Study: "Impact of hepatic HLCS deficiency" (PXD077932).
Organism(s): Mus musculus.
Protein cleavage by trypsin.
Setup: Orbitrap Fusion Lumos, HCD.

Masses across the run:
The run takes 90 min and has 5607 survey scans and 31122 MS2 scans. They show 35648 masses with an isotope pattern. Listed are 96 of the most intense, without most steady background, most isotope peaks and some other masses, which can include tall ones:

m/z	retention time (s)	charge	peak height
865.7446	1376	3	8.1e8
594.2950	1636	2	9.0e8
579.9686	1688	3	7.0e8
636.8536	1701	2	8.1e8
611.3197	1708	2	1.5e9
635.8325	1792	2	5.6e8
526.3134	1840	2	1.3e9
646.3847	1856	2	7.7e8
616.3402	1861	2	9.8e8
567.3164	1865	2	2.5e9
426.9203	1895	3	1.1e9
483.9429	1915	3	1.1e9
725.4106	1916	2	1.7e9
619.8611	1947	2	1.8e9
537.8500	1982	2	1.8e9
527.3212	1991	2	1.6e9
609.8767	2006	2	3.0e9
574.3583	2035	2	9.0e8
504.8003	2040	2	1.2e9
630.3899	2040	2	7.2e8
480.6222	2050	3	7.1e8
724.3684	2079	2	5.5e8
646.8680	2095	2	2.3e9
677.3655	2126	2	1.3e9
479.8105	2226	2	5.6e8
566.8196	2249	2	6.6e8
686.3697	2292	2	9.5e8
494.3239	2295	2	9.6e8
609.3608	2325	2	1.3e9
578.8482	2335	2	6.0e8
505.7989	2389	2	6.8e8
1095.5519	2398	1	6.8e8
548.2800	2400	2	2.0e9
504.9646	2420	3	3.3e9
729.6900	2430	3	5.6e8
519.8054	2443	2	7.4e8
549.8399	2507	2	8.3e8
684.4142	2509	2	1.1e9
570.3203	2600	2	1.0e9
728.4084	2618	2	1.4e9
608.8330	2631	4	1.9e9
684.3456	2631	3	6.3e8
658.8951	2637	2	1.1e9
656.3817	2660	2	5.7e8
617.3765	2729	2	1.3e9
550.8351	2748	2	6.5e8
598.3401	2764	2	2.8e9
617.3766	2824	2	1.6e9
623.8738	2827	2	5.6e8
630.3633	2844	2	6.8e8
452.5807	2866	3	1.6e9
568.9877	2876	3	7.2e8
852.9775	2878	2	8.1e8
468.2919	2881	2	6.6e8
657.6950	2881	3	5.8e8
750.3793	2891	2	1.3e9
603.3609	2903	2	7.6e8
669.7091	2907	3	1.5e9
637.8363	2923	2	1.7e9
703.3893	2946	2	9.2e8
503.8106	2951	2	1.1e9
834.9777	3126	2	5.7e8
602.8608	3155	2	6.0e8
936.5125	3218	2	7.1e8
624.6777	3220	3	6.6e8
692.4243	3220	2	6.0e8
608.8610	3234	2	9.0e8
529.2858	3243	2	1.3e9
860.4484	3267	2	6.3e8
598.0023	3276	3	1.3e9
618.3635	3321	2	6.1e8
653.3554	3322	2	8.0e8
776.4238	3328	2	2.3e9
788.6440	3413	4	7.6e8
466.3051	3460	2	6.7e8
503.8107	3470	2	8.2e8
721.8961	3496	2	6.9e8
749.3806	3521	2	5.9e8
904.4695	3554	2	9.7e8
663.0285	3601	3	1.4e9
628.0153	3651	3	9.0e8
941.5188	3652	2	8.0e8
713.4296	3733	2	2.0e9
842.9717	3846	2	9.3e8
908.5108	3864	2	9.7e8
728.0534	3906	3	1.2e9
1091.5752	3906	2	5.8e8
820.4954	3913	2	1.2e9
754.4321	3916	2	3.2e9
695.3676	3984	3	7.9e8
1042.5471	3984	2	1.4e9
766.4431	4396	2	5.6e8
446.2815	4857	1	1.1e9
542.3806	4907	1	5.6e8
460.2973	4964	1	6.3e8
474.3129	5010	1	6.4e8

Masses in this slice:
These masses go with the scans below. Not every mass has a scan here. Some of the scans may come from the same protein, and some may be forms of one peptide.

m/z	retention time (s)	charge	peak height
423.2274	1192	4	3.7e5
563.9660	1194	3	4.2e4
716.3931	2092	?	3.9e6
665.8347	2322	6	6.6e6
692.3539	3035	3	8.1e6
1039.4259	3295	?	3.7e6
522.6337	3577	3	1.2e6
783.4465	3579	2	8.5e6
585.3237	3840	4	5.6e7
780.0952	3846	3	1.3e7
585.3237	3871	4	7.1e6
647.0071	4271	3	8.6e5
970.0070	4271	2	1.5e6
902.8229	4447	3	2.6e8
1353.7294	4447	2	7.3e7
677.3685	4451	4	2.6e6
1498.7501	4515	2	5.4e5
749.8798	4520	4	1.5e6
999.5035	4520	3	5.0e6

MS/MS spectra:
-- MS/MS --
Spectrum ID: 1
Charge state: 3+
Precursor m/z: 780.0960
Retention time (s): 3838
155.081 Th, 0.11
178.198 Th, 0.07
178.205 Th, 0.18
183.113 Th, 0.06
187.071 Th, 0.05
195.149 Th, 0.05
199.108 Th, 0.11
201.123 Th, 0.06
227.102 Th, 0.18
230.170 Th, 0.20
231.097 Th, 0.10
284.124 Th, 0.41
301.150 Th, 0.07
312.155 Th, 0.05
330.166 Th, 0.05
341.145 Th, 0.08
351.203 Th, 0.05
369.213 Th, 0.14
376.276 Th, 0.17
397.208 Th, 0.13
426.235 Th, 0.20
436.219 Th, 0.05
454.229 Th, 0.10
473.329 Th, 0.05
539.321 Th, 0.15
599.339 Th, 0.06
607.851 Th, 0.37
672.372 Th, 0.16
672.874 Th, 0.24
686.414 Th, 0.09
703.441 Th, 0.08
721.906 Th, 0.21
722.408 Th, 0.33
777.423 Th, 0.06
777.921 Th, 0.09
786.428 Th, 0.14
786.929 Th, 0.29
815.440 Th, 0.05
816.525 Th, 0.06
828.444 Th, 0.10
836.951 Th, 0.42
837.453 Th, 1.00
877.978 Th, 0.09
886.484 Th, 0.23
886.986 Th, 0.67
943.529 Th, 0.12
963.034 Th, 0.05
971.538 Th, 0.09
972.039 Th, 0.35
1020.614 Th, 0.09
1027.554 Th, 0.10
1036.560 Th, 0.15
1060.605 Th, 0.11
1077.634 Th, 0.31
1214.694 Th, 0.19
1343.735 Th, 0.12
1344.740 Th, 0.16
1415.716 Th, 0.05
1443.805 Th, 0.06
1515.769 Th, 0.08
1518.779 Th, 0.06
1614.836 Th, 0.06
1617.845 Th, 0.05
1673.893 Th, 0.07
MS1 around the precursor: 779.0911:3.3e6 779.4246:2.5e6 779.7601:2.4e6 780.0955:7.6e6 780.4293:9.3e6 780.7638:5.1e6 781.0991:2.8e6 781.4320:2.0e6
Peak identities:
y1 +K[+229.1629]: 376.276
y4 +GNR: 703.441
y5 +L: 816.525
y7 +GF: 1020.614
y8 +G: 1077.634
y8 2+: 539.321
y9 +H: 1214.694
y9 2+: 607.851
y10 +E: 1343.735
y10 2+: 672.372
y11 2+ +V: 721.906
y12 2+ +E: 786.428
y13 2+ +T: 836.951
y14 2+ +V: 886.484
y16 2+ +GL: 971.538
b4: 397.208
b5 +G: 454.229
y4-NH3: 686.414
y8-NH3: 1060.605
y9-NH3 2+: 599.339
y12-H2O 2+: 777.423
y12-NH3 2+: 777.921
y13-NH3 2+: 828.444
y14-NH3 2+: 877.978
y16-NH3 2+: 963.034
y17-NH3 2+: 1027.554
b5-H2O: 436.219
a4: 369.213
a5: 426.235
internal-GPE: 284.124
internal-VTE-H2O: 312.155
internal-VTE: 330.166
internal-GPEG: 341.145
whole tag: 230.170
y10 2+ M+1: 672.874
y11 2+ M+1: 722.408
y10 M+1: 1344.740
Top candidate: IGPEGLVTEVEHGGFLGNRK[+229.1629] (0.99)
Source protein: Pyruvate kinase PKLR (Pklr, P53657)

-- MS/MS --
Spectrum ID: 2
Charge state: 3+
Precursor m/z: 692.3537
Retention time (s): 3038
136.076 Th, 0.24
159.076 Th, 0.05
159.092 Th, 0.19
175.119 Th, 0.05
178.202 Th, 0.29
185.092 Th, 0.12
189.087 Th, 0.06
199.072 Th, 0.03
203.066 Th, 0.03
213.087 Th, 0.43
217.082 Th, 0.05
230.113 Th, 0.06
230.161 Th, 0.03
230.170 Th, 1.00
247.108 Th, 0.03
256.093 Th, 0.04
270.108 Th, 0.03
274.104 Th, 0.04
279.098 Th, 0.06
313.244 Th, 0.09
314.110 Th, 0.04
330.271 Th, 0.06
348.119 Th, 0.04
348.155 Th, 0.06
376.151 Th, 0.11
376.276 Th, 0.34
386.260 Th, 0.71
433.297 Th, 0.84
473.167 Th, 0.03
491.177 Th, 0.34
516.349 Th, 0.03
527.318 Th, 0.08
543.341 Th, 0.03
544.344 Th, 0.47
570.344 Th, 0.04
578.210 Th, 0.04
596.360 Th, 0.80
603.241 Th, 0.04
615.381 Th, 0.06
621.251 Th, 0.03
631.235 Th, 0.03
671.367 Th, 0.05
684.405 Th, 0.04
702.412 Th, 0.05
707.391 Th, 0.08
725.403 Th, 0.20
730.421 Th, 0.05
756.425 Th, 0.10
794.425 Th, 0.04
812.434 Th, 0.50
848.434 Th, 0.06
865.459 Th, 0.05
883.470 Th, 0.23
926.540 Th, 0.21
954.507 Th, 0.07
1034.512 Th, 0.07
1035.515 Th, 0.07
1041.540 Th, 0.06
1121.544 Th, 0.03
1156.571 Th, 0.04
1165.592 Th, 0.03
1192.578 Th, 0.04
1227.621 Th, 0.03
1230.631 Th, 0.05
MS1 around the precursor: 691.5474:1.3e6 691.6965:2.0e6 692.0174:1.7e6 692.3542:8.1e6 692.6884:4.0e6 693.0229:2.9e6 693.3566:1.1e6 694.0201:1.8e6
Peak identities:
y1 +K[+229.1629]: 376.276
y2 +G: 433.297
y3 +Y: 596.360
y4 +E: 725.403
y5 +S: 812.434
y6 +A: 883.470
y7 +A: 954.507
y8 +S: 1041.540
y9 +D: 1156.571
b2 +WK[+229.1629]: 544.344
b4 +PD: 756.425
b6 +YD: 1034.512
b7 +S: 1121.544
b8 +A: 1192.578
y4-H2O: 707.391
y5-H2O: 794.425
y6-H2O: 865.459
b2-NH3: 527.318
a2: 516.349
internal-SA: 159.076
internal-PD-CO: 185.092
internal-SE-CO: 189.087
internal-SE-H2O: 199.072
internal-DS: 203.066
internal-PD: 213.087
internal-SE: 217.082
internal-SAA: 230.113
internal-DSA-H2O: 256.093
internal-DSA: 274.104
internal-DY: 279.098
internal-PDY: 376.151
internal-PDYD: 491.177
internal-K[+229.1629]PD: 570.344
internal-PDYDS: 578.210
imm Y: 136.076
imm W: 159.092
whole tag: 230.170
b6 M+1: 1035.515
Top candidate: WK[+229.1629]PDYDSAASEYGK[+229.1629] (0.99)
Source protein: Gamma-soluble NSF attachment protein (Napg, Q9CWZ7)

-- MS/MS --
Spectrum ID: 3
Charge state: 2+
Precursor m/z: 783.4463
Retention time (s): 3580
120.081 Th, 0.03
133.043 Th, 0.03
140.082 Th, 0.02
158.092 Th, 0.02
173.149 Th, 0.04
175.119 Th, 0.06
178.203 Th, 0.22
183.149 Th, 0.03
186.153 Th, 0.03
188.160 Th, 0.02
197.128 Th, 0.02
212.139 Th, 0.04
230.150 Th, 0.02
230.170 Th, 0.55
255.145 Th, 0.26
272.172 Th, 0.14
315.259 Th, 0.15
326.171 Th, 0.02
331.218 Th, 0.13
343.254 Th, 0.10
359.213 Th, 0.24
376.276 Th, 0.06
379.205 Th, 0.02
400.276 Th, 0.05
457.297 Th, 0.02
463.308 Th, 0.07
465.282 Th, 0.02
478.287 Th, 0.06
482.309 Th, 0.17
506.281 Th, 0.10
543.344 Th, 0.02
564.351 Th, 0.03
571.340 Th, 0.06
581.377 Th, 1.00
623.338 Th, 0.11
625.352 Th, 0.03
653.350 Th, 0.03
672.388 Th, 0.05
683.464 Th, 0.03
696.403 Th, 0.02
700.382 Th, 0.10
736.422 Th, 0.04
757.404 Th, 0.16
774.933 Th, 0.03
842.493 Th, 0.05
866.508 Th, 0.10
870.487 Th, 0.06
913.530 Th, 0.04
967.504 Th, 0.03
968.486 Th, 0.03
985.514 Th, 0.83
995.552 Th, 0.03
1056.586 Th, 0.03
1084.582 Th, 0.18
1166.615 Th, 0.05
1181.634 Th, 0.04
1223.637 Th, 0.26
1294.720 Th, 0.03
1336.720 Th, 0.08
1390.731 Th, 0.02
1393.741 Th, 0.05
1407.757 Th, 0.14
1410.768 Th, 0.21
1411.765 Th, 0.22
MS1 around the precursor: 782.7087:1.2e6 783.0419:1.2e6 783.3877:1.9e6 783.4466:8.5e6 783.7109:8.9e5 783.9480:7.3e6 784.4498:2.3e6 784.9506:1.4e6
Peak identities:
y1 +R: 175.119
y2 +P: 272.172
y4 +PI: 482.309
y5 +V: 581.377
y6 +D: 696.403
y8 +GI: 866.508
y9 +E: 995.552
y11 +GN: 1166.615
y12 +G: 1223.637
b1 +[+229.1629]-I: 343.254
b2 +G: 400.276
b3 +G: 457.297
b4 +N: 571.340
b5 +E: 700.382
b6 +G: 757.404
b7 +I: 870.487
b8 +D: 985.514
b9 +V: 1084.582
b10 +P: 1181.634
b11 +I: 1294.720
y1-NH3: 158.092
y2-NH3: 255.145
y4-NH3: 465.282
y5-NH3: 564.351
b8-H2O: 967.504
b8-NH3: 968.486
a1: 315.259
a4: 543.344
a5: 672.388
a7: 842.493
a9: 1056.586
precursor-NH3 2+: 774.933
internal-VP: 197.128
whole tag: 230.170
Top candidate: [+229.1629]-IGGNEGIDVPIPR (0.99)
Source protein: Far upstream element-binding protein 1 (Fubp1, Q91WJ8)

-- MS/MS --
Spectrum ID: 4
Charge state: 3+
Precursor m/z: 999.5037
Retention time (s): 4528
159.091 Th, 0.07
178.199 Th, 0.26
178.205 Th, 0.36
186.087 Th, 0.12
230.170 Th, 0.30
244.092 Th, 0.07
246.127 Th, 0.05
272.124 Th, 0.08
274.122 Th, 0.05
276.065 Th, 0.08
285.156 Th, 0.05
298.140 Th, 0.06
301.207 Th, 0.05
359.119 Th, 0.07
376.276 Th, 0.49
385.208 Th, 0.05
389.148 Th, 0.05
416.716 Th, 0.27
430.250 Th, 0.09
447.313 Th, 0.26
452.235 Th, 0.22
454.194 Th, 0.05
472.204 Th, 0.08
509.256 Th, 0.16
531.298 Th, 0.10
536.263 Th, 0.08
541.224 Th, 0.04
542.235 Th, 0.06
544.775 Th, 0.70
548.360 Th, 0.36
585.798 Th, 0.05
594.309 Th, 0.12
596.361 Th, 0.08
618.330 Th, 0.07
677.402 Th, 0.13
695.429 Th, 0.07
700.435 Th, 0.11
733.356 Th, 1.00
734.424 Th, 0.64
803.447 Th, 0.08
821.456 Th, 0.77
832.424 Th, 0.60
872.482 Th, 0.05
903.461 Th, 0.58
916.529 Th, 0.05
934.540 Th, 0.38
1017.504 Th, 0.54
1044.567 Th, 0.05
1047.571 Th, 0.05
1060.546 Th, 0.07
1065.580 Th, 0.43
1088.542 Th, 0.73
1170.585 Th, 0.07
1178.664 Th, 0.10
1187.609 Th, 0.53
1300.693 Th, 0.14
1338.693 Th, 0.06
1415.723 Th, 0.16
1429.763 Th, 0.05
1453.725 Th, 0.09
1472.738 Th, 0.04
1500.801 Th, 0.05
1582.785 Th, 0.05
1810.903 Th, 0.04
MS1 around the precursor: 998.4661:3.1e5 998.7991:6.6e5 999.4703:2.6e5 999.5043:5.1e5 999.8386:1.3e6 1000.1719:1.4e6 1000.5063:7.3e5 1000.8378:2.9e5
Peak identities:
y1 +K[+229.1629]: 376.276
y2 +A: 447.313
y3 +T: 548.360
y4 +E: 677.402
y5 +G: 734.424
y6 +S: 821.456
y7 +L: 934.540
y8 +M: 1065.580
y9 +I: 1178.664
y10 +C[+57.0215]: 1338.693
y11 +D: 1453.725
b1 +[+229.1629]-A: 301.207
b2 +E: 430.250
b3 +T: 531.298
b4 +S: 618.330
b5 +D: 733.356
b6 +V: 832.424
b7 +A: 903.461
b8 +N: 1017.504
b9 +A: 1088.542
b10 +V: 1187.609
b11 +L: 1300.693
b12 +D: 1415.723
b13 +G: 1472.738
y6-H2O: 803.447
y7-H2O: 916.529
y8-H2O: 1047.571
b10-NH3: 1170.585
a9: 1060.546
internal-AN: 186.087
internal-DGA: 244.092
internal-C[+57.0215]I-CO: 246.127
internal-C[+57.0215]I: 274.122
internal-DC[+57.0215]: 276.065
internal-VAN: 285.156
internal-DGAD: 359.119
internal-VLDG: 385.208
internal-DC[+57.0215]I: 389.148
whole tag: 230.170
Top candidate: [+229.1629]-AETSDVANAVLDGADC[+57.0215]IMLSGETAK[+229.1629] (0.99)
Source protein: Pyruvate kinase PKLR (Pklr, P53657)

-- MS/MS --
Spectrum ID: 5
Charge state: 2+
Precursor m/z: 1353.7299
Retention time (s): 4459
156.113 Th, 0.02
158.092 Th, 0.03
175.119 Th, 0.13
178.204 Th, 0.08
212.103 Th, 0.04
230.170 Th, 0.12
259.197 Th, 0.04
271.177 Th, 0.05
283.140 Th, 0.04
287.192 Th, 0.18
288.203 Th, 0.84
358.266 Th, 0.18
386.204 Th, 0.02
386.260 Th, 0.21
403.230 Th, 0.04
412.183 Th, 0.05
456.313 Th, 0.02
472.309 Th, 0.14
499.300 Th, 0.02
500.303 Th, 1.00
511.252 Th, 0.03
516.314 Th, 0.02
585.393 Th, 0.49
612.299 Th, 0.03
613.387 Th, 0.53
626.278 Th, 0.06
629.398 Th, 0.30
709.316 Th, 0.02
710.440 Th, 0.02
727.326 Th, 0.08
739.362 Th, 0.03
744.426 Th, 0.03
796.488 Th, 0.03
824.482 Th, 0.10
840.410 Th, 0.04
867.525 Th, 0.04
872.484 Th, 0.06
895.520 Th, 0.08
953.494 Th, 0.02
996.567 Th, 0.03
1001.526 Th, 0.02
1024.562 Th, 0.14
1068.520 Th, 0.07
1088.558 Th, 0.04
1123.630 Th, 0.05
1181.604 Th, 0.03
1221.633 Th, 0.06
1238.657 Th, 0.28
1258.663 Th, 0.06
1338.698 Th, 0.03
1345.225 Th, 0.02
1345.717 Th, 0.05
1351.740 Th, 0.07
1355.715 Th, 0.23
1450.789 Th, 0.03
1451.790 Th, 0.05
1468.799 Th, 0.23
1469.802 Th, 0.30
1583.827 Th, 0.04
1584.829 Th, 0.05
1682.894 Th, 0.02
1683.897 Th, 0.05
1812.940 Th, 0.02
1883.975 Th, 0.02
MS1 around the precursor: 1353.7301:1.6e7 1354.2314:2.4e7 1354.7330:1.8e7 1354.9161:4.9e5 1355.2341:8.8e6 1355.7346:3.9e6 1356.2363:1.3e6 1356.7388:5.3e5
Peak identities:
y1 +R: 175.119
y2 +L: 288.203
y3 +D: 403.230
y4 +L: 516.314
y5 +L: 629.398
y6 +D: 744.426
y7 +Q: 872.484
y8 +E: 1001.526
y9 +S: 1088.558
y11 +GL: 1258.663
y12 +P: 1355.715
y13 +L: 1468.799
y14 +D: 1583.827
y15 +V: 1682.894
b1 +[+229.1629]-G: 287.192
b2 +V: 386.260
b3 +N: 500.303
b4 +L: 613.387
b5 +P: 710.440
b6 +N: 824.482
b7 +A: 895.520
b8 +E: 1024.562
b9 +V: 1123.630
b10 +D: 1238.657
b11 +L: 1351.740
y1-NH3: 158.092
y2-NH3: 271.177
y3-NH3: 386.204
y12-NH3: 1338.698
y13-H2O: 1450.789
b10-NH3: 1221.633
a1: 259.197
a2: 358.266
a3: 472.309
a4: 585.393
a6: 796.488
a7: 867.525
a8: 996.567
precursor-NH3 2+: 1345.225
internal-PN: 212.103
internal-PNA: 283.140
internal-PNAE: 412.183
internal-PNAEV: 511.252
internal-PGLSEQ: 612.299
internal-PNAEVD: 626.278
whole tag: 230.170
precursor-NH3 2+ M+1: 1345.717
y13 M+1: 1469.802
y14 M+1: 1584.829
y15 M+1: 1683.897
Top candidate: [+229.1629]-GVNLPNAEVDLPGLSEQDLLDLR (0.99)
Source protein: Pyruvate kinase PKLR (Pklr, P53657)

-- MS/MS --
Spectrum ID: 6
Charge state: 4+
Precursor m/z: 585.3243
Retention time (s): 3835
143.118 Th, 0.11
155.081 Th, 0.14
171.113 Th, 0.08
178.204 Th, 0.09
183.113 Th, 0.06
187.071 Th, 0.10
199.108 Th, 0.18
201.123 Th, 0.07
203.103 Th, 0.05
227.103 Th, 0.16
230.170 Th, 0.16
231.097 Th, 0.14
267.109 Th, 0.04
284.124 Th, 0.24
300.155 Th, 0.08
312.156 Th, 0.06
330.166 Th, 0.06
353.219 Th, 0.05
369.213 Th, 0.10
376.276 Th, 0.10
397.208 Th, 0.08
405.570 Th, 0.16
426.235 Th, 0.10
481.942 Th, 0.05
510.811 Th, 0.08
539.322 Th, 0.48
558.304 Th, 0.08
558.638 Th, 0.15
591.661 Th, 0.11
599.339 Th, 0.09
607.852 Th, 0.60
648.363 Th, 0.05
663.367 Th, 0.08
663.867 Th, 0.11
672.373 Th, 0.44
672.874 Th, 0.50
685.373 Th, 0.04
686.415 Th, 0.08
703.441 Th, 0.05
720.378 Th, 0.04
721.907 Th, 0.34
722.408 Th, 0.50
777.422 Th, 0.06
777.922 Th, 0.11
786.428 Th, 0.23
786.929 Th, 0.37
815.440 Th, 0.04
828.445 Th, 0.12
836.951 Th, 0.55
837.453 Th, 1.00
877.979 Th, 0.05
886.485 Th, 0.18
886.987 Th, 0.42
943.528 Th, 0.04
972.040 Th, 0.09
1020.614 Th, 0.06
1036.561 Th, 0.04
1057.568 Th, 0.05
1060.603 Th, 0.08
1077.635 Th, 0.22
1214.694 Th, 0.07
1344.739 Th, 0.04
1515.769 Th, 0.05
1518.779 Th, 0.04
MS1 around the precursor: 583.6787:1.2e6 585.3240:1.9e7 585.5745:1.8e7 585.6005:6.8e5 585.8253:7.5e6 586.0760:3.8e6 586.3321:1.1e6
The same neutral mass as scan 1, in a different charge state and at about the same time. Recurring here: scan 1's y8 2+, y9, y9 2+, y10 2+, y11 2+, y12 2+, y13 2+ and y14 2+.
Peak identities:
y1 +K[+229.1629]: 376.276
y4 +GNR: 703.441
y7 +GFL: 1020.614
y7 2+: 510.811
y8 +G: 1077.635
y8 2+: 539.322
y9 +H: 1214.694
y9 2+: 607.852
y9 3+: 405.570
y10 2+ +E: 672.373
y11 2+ +V: 721.907
y12 2+ +E: 786.428
y13 2+ +T: 836.951
y13 3+: 558.304
y14 2+ +V: 886.485
b2 +IG: 171.113
b4 +PE: 397.208
y4-NH3: 686.415
y8-NH3: 1060.603
y9-NH3 2+: 599.339
y10-H2O 2+: 663.367
y12-H2O 2+: 777.422
y12-NH3 2+: 777.922
y13-NH3 2+: 828.445
y14-NH3 2+: 877.979
a2: 143.118
a4: 369.213
internal-GP: 155.081
internal-VT-H2O: 183.113
internal-EG: 187.071
internal-PE-CO: 199.108
internal-VT: 201.123
internal-TE-CO: 203.103
internal-PE: 227.103
internal-TE: 231.097
internal-EH: 267.109
internal-GPE: 284.124
internal-EGL: 300.155
internal-VTE-H2O: 312.156
internal-VTE: 330.166
whole tag: 230.170
y13 3+ M+1: 558.638
y10-H2O 2+ M+1: 663.867
y10 2+ M+1: 672.874
y11 2+ M+1: 722.408
y12 2+ M+1: 786.929
y13 2+ M+1: 837.453
Top candidate: IGPEGLVTEVEHGGFLGNRK[+229.1629] (0.99)
Source protein: Pyruvate kinase PKLR (Pklr, P53657)

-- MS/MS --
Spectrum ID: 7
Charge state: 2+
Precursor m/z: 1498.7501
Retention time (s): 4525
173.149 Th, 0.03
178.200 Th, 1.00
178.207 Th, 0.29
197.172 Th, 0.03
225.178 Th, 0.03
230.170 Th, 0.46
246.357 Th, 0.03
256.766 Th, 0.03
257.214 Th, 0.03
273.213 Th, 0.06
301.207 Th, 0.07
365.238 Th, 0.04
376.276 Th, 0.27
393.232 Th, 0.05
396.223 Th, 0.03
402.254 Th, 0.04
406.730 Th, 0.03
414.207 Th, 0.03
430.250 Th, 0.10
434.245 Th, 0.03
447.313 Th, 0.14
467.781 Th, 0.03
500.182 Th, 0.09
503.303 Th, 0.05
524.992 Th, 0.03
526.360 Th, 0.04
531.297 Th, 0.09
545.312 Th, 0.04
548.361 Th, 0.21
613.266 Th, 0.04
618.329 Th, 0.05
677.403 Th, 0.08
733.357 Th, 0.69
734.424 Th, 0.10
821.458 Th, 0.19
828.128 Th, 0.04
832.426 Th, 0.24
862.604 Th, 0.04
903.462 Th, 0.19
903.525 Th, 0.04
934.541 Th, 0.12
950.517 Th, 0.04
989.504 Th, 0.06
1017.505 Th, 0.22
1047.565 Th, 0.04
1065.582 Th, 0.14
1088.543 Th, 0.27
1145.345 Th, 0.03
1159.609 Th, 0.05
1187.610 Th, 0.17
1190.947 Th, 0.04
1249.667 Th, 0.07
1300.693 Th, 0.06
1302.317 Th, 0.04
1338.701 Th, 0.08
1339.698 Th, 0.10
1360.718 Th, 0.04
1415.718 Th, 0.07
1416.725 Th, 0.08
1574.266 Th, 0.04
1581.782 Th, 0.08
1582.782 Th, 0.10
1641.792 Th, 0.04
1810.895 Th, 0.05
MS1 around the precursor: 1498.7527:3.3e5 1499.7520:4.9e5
Same neutral mass as scan 4, at another charge and at about the same time. Recurring here: scan 4's y2, y3, y4, y5, y6, y7, y8 and y10.
Peak identities:
y1 +K[+229.1629]: 376.276
y2 +A: 447.313
y3 +T: 548.361
y4 +E: 677.403
y5 +G: 734.424
y6 +S: 821.458
y7 +L: 934.541
y8 +M: 1065.582
y10 +C[+57.0215]I: 1338.701
y13 +GAD: 1581.782
b1 +[+229.1629]-A: 301.207
b2 +E: 430.250
b3 +T: 531.297
b4 +S: 618.329
b5 +D: 733.357
b6 +V: 832.426
b7 +A: 903.462
b8 +N: 1017.505
b9 +A: 1088.543
b10 +V: 1187.610
b11 +L: 1300.693
b12 +D: 1415.718
y8-H2O: 1047.565
b15-NH3: 1641.792
a1: 273.213
a2: 402.254
a3: 503.303
a8: 989.504
a10: 1159.609
whole tag: 230.170
y10 M+1: 1339.698
b12 M+1: 1416.725
y13 M+1: 1582.782
Top candidate: [+229.1629]-AETSDVANAVLDGADC[+57.0215]IMLSGETAK[+229.1629] (0.99)
Source protein: Pyruvate kinase PKLR (Pklr, P53657)

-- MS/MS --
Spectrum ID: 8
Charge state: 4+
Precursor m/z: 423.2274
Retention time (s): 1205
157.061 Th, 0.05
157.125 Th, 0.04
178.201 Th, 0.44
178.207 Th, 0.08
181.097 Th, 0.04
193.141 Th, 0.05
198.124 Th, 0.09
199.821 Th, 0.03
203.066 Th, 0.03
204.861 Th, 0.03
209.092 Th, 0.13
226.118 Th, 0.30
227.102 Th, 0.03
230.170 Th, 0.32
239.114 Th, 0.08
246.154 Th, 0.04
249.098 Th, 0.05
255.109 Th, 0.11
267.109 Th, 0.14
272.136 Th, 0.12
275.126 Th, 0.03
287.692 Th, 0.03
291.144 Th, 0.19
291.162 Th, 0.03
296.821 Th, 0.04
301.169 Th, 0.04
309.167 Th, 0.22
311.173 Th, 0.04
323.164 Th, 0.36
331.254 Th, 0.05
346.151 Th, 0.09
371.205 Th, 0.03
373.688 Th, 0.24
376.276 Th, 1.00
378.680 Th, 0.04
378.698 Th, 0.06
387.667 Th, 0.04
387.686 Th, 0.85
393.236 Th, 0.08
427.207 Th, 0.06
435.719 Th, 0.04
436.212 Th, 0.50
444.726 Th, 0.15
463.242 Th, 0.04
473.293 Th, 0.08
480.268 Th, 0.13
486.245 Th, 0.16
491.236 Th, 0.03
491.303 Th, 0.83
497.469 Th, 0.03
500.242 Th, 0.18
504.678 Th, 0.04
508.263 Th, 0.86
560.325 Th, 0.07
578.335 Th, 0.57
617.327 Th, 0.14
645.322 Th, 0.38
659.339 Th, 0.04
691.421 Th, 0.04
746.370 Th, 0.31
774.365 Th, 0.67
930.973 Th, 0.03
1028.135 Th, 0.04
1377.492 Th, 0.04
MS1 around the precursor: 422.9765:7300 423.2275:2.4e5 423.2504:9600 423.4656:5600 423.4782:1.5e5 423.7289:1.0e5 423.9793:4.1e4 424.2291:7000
Peak identities:
y1 +K[+229.1629]: 376.276
y2 +D: 491.303
y2 2+: 246.154
y3 +S: 578.335
y4 +L: 691.421
b2 +DR: 272.136
b3 +V: 371.205
b4 +H: 508.263
b5 +H: 645.322
b5 2+: 323.164
b6 +E: 774.365
b6 2+: 387.686
b7 2+ +P: 436.212
b7 3+: 291.144
b8 2+ +Q: 500.242
y2-H2O: 473.293
y3-H2O: 560.325
b2-NH3: 255.109
b4-NH3: 491.236
b6-H2O 2+: 378.680
b7-H2O 2+: 427.207
a4: 480.268
a5: 617.327
a6: 746.370
internal-PQ-CO: 198.124
internal-SD: 203.066
internal-EP-H2O: 209.092
internal-PQ: 226.118
internal-EP: 227.102
internal-HE-CO: 239.114
internal-HE-H2O: 249.098
internal-HE: 267.109
internal-HH: 275.126
internal-RVH: 393.236
whole tag: 230.170
Top candidate: DRVHHEPQLSDK[+229.1629] (0.99)
Source protein: Calumenin (Calu, Q6XLQ8)

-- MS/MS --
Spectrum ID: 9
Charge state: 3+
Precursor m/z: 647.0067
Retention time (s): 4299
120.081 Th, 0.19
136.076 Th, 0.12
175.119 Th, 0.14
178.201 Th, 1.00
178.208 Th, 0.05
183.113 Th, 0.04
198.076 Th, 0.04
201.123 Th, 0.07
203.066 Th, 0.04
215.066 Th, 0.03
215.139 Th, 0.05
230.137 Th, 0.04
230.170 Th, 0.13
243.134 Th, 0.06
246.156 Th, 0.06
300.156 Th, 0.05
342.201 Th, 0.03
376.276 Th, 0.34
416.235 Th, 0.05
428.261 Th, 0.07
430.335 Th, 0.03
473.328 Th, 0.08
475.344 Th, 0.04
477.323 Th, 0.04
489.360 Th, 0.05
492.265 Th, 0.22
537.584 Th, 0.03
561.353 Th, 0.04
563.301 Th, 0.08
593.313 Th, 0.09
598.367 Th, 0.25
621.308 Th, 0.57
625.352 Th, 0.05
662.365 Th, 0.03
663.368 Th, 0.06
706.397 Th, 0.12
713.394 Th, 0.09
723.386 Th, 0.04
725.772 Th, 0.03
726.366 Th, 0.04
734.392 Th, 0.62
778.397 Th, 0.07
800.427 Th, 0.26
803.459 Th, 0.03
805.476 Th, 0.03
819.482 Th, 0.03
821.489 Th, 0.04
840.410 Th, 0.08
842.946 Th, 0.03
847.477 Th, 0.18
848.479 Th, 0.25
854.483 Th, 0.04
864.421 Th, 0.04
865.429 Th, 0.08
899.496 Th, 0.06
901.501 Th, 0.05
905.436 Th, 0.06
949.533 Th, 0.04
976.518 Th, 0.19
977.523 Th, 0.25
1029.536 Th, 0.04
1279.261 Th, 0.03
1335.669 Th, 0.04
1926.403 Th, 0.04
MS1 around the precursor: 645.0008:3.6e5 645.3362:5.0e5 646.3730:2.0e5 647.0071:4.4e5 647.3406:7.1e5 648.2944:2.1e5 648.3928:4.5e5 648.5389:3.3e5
Peak identities:
y1 +R: 175.119
y2 +A: 246.156
y6: 662.365
y8 +SD: 864.421
b2 +[+229.1629]-FD: 492.265
b3 +E: 621.308
b4 +I: 734.392
b5 +L: 847.477
b6 +E: 976.518
y4-CH4SO: 428.261
y6-CH4SO: 598.367
y7-CH4SO: 713.394
y8-CH4SO: 800.427
y9-CH4SO: 899.496
a3: 593.313
a4: 706.397
a5: 819.482
internal-LEV: 342.201
imm F: 120.081
whole tag: 230.170
Top candidate: [+229.1629]-FDEILEVSDGIM[+15.9949]VAR (0.99)
Source protein: a variant or close relative of Pyruvate kinase PKLR (Pklr, P53657)

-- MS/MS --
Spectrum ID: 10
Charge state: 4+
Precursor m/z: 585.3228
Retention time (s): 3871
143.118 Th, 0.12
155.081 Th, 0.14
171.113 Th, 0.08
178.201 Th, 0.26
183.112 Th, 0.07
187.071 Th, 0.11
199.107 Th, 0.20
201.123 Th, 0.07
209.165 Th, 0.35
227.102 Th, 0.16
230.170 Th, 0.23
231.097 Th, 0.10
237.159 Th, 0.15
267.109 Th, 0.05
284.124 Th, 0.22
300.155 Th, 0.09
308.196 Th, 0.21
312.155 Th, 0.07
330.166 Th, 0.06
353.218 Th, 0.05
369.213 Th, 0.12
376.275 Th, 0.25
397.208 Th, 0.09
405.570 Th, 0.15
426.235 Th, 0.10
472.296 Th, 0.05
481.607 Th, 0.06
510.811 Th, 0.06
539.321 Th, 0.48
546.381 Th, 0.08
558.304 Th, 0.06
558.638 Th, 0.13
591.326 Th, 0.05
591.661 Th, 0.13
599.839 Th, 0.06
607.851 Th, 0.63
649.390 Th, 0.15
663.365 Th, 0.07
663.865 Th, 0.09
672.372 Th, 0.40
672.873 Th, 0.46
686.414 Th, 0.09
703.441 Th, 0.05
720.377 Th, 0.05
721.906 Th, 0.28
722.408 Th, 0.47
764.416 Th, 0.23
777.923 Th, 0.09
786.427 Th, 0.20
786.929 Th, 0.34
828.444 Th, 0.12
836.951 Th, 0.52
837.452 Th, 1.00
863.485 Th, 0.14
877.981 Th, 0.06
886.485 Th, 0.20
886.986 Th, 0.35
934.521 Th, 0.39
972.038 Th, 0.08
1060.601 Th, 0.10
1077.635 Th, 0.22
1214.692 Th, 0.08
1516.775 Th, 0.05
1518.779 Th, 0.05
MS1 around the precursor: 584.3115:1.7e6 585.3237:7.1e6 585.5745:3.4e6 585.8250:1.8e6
The same neutral mass as scan 1, in a different charge state. Shared peaks include scan 1's y8 2+, y9, y9 2+, y10 2+, y11 2+, y12 2+, y13 2+ and y14 2+.
Peak identities:
y1 +K[+229.1629]: 376.275
y4 +GNR: 703.441
y7 2+ +GFL: 510.811
y8 +G: 1077.635
y8 2+: 539.321
y9 +H: 1214.692
y9 2+: 607.851
y9 3+: 405.570
y10 2+ +E: 672.372
y11 2+ +V: 721.906
y11 3+: 481.607
y12 2+ +E: 786.427
y13 2+ +T: 836.951
y13 3+: 558.304
y14 2+ +V: 886.485
y14 3+: 591.326
b2 +IG: 171.113
b4 +PE: 397.208
y4-NH3: 686.414
y8-NH3: 1060.601
y10-H2O 2+: 663.365
y10-NH3 2+: 663.865
y13-NH3 2+: 828.444
y15-NH3 2+: 934.521
a2: 143.118
a4: 369.213
internal-GP: 155.081
internal-VT-H2O: 183.112
internal-EG: 187.071
internal-PE-CO: 199.107
internal-VT: 201.123
internal-PE: 227.102
internal-TE: 231.097
internal-EH: 267.109
internal-GPE: 284.124
internal-EGL: 300.155
internal-VTE-H2O: 312.155
internal-VTE: 330.166
whole tag: 230.170
y10 2+ M+1: 672.873
y11 2+ M+1: 722.408
y12 2+ M+1: 786.929
y13 2+ M+1: 837.452
y14 2+ M+1: 886.986
Top candidate: IGPEGLVTEVEHGGFLGNRK[+229.1629] (0.99)
Source protein: Pyruvate kinase PKLR (Pklr, P53657)

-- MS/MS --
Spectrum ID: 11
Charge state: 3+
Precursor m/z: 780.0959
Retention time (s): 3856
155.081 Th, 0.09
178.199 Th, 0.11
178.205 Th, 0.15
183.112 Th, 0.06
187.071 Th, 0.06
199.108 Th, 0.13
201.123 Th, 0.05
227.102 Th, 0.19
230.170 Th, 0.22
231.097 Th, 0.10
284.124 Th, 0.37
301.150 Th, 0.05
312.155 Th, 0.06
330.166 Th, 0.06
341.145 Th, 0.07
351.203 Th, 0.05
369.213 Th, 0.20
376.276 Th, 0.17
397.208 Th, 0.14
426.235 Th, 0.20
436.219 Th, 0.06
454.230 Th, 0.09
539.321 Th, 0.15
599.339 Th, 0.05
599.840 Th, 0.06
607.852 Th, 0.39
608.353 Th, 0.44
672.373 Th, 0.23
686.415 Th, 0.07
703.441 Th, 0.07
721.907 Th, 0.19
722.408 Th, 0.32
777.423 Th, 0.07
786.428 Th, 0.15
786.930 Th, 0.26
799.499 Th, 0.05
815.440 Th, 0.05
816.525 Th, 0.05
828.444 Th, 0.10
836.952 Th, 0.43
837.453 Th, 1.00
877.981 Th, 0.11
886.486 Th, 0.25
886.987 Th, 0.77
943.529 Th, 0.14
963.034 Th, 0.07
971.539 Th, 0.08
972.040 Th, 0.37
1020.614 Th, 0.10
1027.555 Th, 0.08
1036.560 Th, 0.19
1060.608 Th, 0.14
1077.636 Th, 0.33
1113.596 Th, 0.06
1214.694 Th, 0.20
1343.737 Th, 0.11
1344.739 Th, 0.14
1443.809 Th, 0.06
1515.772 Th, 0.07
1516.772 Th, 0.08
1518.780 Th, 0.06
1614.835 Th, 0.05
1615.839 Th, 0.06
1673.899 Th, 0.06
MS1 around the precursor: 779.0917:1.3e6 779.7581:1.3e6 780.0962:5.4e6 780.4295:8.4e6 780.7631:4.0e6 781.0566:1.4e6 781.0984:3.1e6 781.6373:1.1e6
The same precursor as scan 1 and at about the same time. Recurring here: scan 1's y9 2+, y10, y10 2+, y11 2+, y12 2+, y13 2+, y14 2+ and y16 2+.
Peak identities:
y1 +K[+229.1629]: 376.276
y4 +GNR: 703.441
y5 +L: 816.525
y7 +GF: 1020.614
y8 +G: 1077.636
y8 2+: 539.321
y9 +H: 1214.694
y9 2+: 607.852
y10 +E: 1343.737
y10 2+: 672.373
y11 2+ +V: 721.907
y12 2+ +E: 786.428
y13 2+ +T: 836.952
y14 2+ +V: 886.486
y16 2+ +GL: 971.539
b4: 397.208
b5 +G: 454.230
y4-NH3: 686.415
y5-NH3: 799.499
y8-NH3: 1060.608
y9-NH3 2+: 599.339
y12-H2O 2+: 777.423
y13-NH3 2+: 828.444
y14-NH3 2+: 877.981
y16-NH3 2+: 963.034
y17-NH3 2+: 1027.555
b5-H2O: 436.219
a4: 369.213
a5: 426.235
internal-GPE: 284.124
internal-VTE-H2O: 312.155
internal-VTE: 330.166
internal-GPEG: 341.145
whole tag: 230.170
y9-NH3 2+ M+1: 599.840
y9 2+ M+1: 608.353
y11 2+ M+1: 722.408
y12 2+ M+1: 786.930
y10 M+1: 1344.739
Top candidate: IGPEGLVTEVEHGGFLGNRK[+229.1629] (0.99)
Source protein: Pyruvate kinase PKLR (Pklr, P53657)

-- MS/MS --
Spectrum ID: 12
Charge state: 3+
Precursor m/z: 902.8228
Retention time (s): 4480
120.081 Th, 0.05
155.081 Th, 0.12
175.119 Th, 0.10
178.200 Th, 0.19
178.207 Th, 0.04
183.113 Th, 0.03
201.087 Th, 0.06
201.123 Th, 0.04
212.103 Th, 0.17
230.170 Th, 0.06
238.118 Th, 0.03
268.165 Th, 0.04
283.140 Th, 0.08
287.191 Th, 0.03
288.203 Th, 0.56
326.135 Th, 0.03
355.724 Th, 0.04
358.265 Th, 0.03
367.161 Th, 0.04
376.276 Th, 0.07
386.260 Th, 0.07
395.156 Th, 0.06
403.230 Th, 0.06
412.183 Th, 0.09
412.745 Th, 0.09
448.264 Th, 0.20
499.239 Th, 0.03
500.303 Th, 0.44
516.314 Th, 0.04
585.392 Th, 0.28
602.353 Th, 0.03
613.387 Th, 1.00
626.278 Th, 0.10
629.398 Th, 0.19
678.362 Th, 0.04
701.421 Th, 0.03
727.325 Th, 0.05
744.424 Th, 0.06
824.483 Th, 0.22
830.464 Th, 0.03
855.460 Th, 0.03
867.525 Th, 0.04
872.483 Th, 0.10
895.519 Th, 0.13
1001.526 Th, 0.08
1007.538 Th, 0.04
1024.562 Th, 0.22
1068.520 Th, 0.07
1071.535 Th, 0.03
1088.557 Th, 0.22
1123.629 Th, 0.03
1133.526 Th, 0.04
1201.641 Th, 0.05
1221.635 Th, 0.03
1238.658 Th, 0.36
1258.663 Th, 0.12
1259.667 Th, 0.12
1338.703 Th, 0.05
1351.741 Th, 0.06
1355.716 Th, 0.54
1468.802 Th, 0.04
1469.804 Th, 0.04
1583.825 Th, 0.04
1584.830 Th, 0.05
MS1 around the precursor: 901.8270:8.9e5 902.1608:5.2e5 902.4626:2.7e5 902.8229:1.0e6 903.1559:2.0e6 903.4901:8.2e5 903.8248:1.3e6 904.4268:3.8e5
Same neutral mass as scan 5, at another charge and at about the same time. Recurring here: scan 5's y6, y7, y8, y9, y11, y12, y13 and y14.
Peak identities:
y1 +R: 175.119
y2 +L: 288.203
y3 +D: 403.230
y4 +L: 516.314
y5 +L: 629.398
y6 +D: 744.424
y7 +Q: 872.483
y8 +E: 1001.526
y9 +S: 1088.557
y10 +L: 1201.641
y11 +G: 1258.663
y12 +P: 1355.716
y12 2+: 678.362
y13 +L: 1468.802
y14 +D: 1583.825
b1 +[+229.1629]-G: 287.191
b2 +V: 386.260
b3 +N: 500.303
b4 +L: 613.387
b6 +PN: 824.483
b7 +A: 895.519
b8 +E: 1024.562
b9 +V: 1123.629
b10 +D: 1238.658
b11 +L: 1351.741
y7-NH3: 855.460
y9-NH3: 1071.535
b8-NH3: 1007.538
b10-NH3: 1221.635
a2: 358.265
a4: 585.392
a7: 867.525
internal-PG: 155.081
internal-LS-H2O: 183.113
internal-AE: 201.087
internal-LS: 201.123
internal-PN: 212.103
internal-LPG: 268.165
internal-PNA: 283.140
internal-PNAE: 412.183
internal-PNAEVD: 626.278
whole tag: 230.170
y11 M+1: 1259.667
y13 M+1: 1469.804
y14 M+1: 1584.830
Top candidate: [+229.1629]-GVNLPNAEVDLPGLSEQDLLDLR (0.99)
Source protein: Pyruvate kinase PKLR (Pklr, P53657)

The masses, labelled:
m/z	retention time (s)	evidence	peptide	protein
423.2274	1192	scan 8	DRVHHEPQLSDK[+229.1629]	Calu
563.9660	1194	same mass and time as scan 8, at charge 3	DRVHHEPQLSDK[+229.1629]	Calu
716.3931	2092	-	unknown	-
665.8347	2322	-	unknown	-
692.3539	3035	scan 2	WK[+229.1629]PDYDSAASEYGK[+229.1629]	Napg
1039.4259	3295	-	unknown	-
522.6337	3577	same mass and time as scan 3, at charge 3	[+229.1629]-IGGNEGIDVPIPR	Fubp1
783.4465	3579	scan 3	[+229.1629]-IGGNEGIDVPIPR	Fubp1
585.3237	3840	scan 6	IGPEGLVTEVEHGGFLGNRK[+229.1629]	Pklr
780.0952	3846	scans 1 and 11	IGPEGLVTEVEHGGFLGNRK[+229.1629]	Pklr
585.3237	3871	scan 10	IGPEGLVTEVEHGGFLGNRK[+229.1629]	Pklr
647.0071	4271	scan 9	[+229.1629]-FDEILEVSDGIM[+15.9949]VAR	a variant or close relative of Pklr
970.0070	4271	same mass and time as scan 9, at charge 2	[+229.1629]-FDEILEVSDGIM[+15.9949]VAR	a variant or close relative of Pklr
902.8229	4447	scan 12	[+229.1629]-GVNLPNAEVDLPGLSEQDLLDLR	Pklr
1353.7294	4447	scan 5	[+229.1629]-GVNLPNAEVDLPGLSEQDLLDLR	Pklr
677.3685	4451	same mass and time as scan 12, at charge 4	[+229.1629]-GVNLPNAEVDLPGLSEQDLLDLR	Pklr
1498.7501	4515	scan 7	[+229.1629]-AETSDVANAVLDGADC[+57.0215]IMLSGETAK[+229.1629]	Pklr
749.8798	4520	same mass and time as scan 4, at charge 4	[+229.1629]-AETSDVANAVLDGADC[+57.0215]IMLSGETAK[+229.1629]	Pklr
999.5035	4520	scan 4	[+229.1629]-AETSDVANAVLDGADC[+57.0215]IMLSGETAK[+229.1629]	Pklr

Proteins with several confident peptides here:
- Scans 1, 4, 5, 6, 7, 9, 10, 11 and 12: 4 peptides of Pyruvate kinase PKLR (Pklr, P53657) or of its close relatives.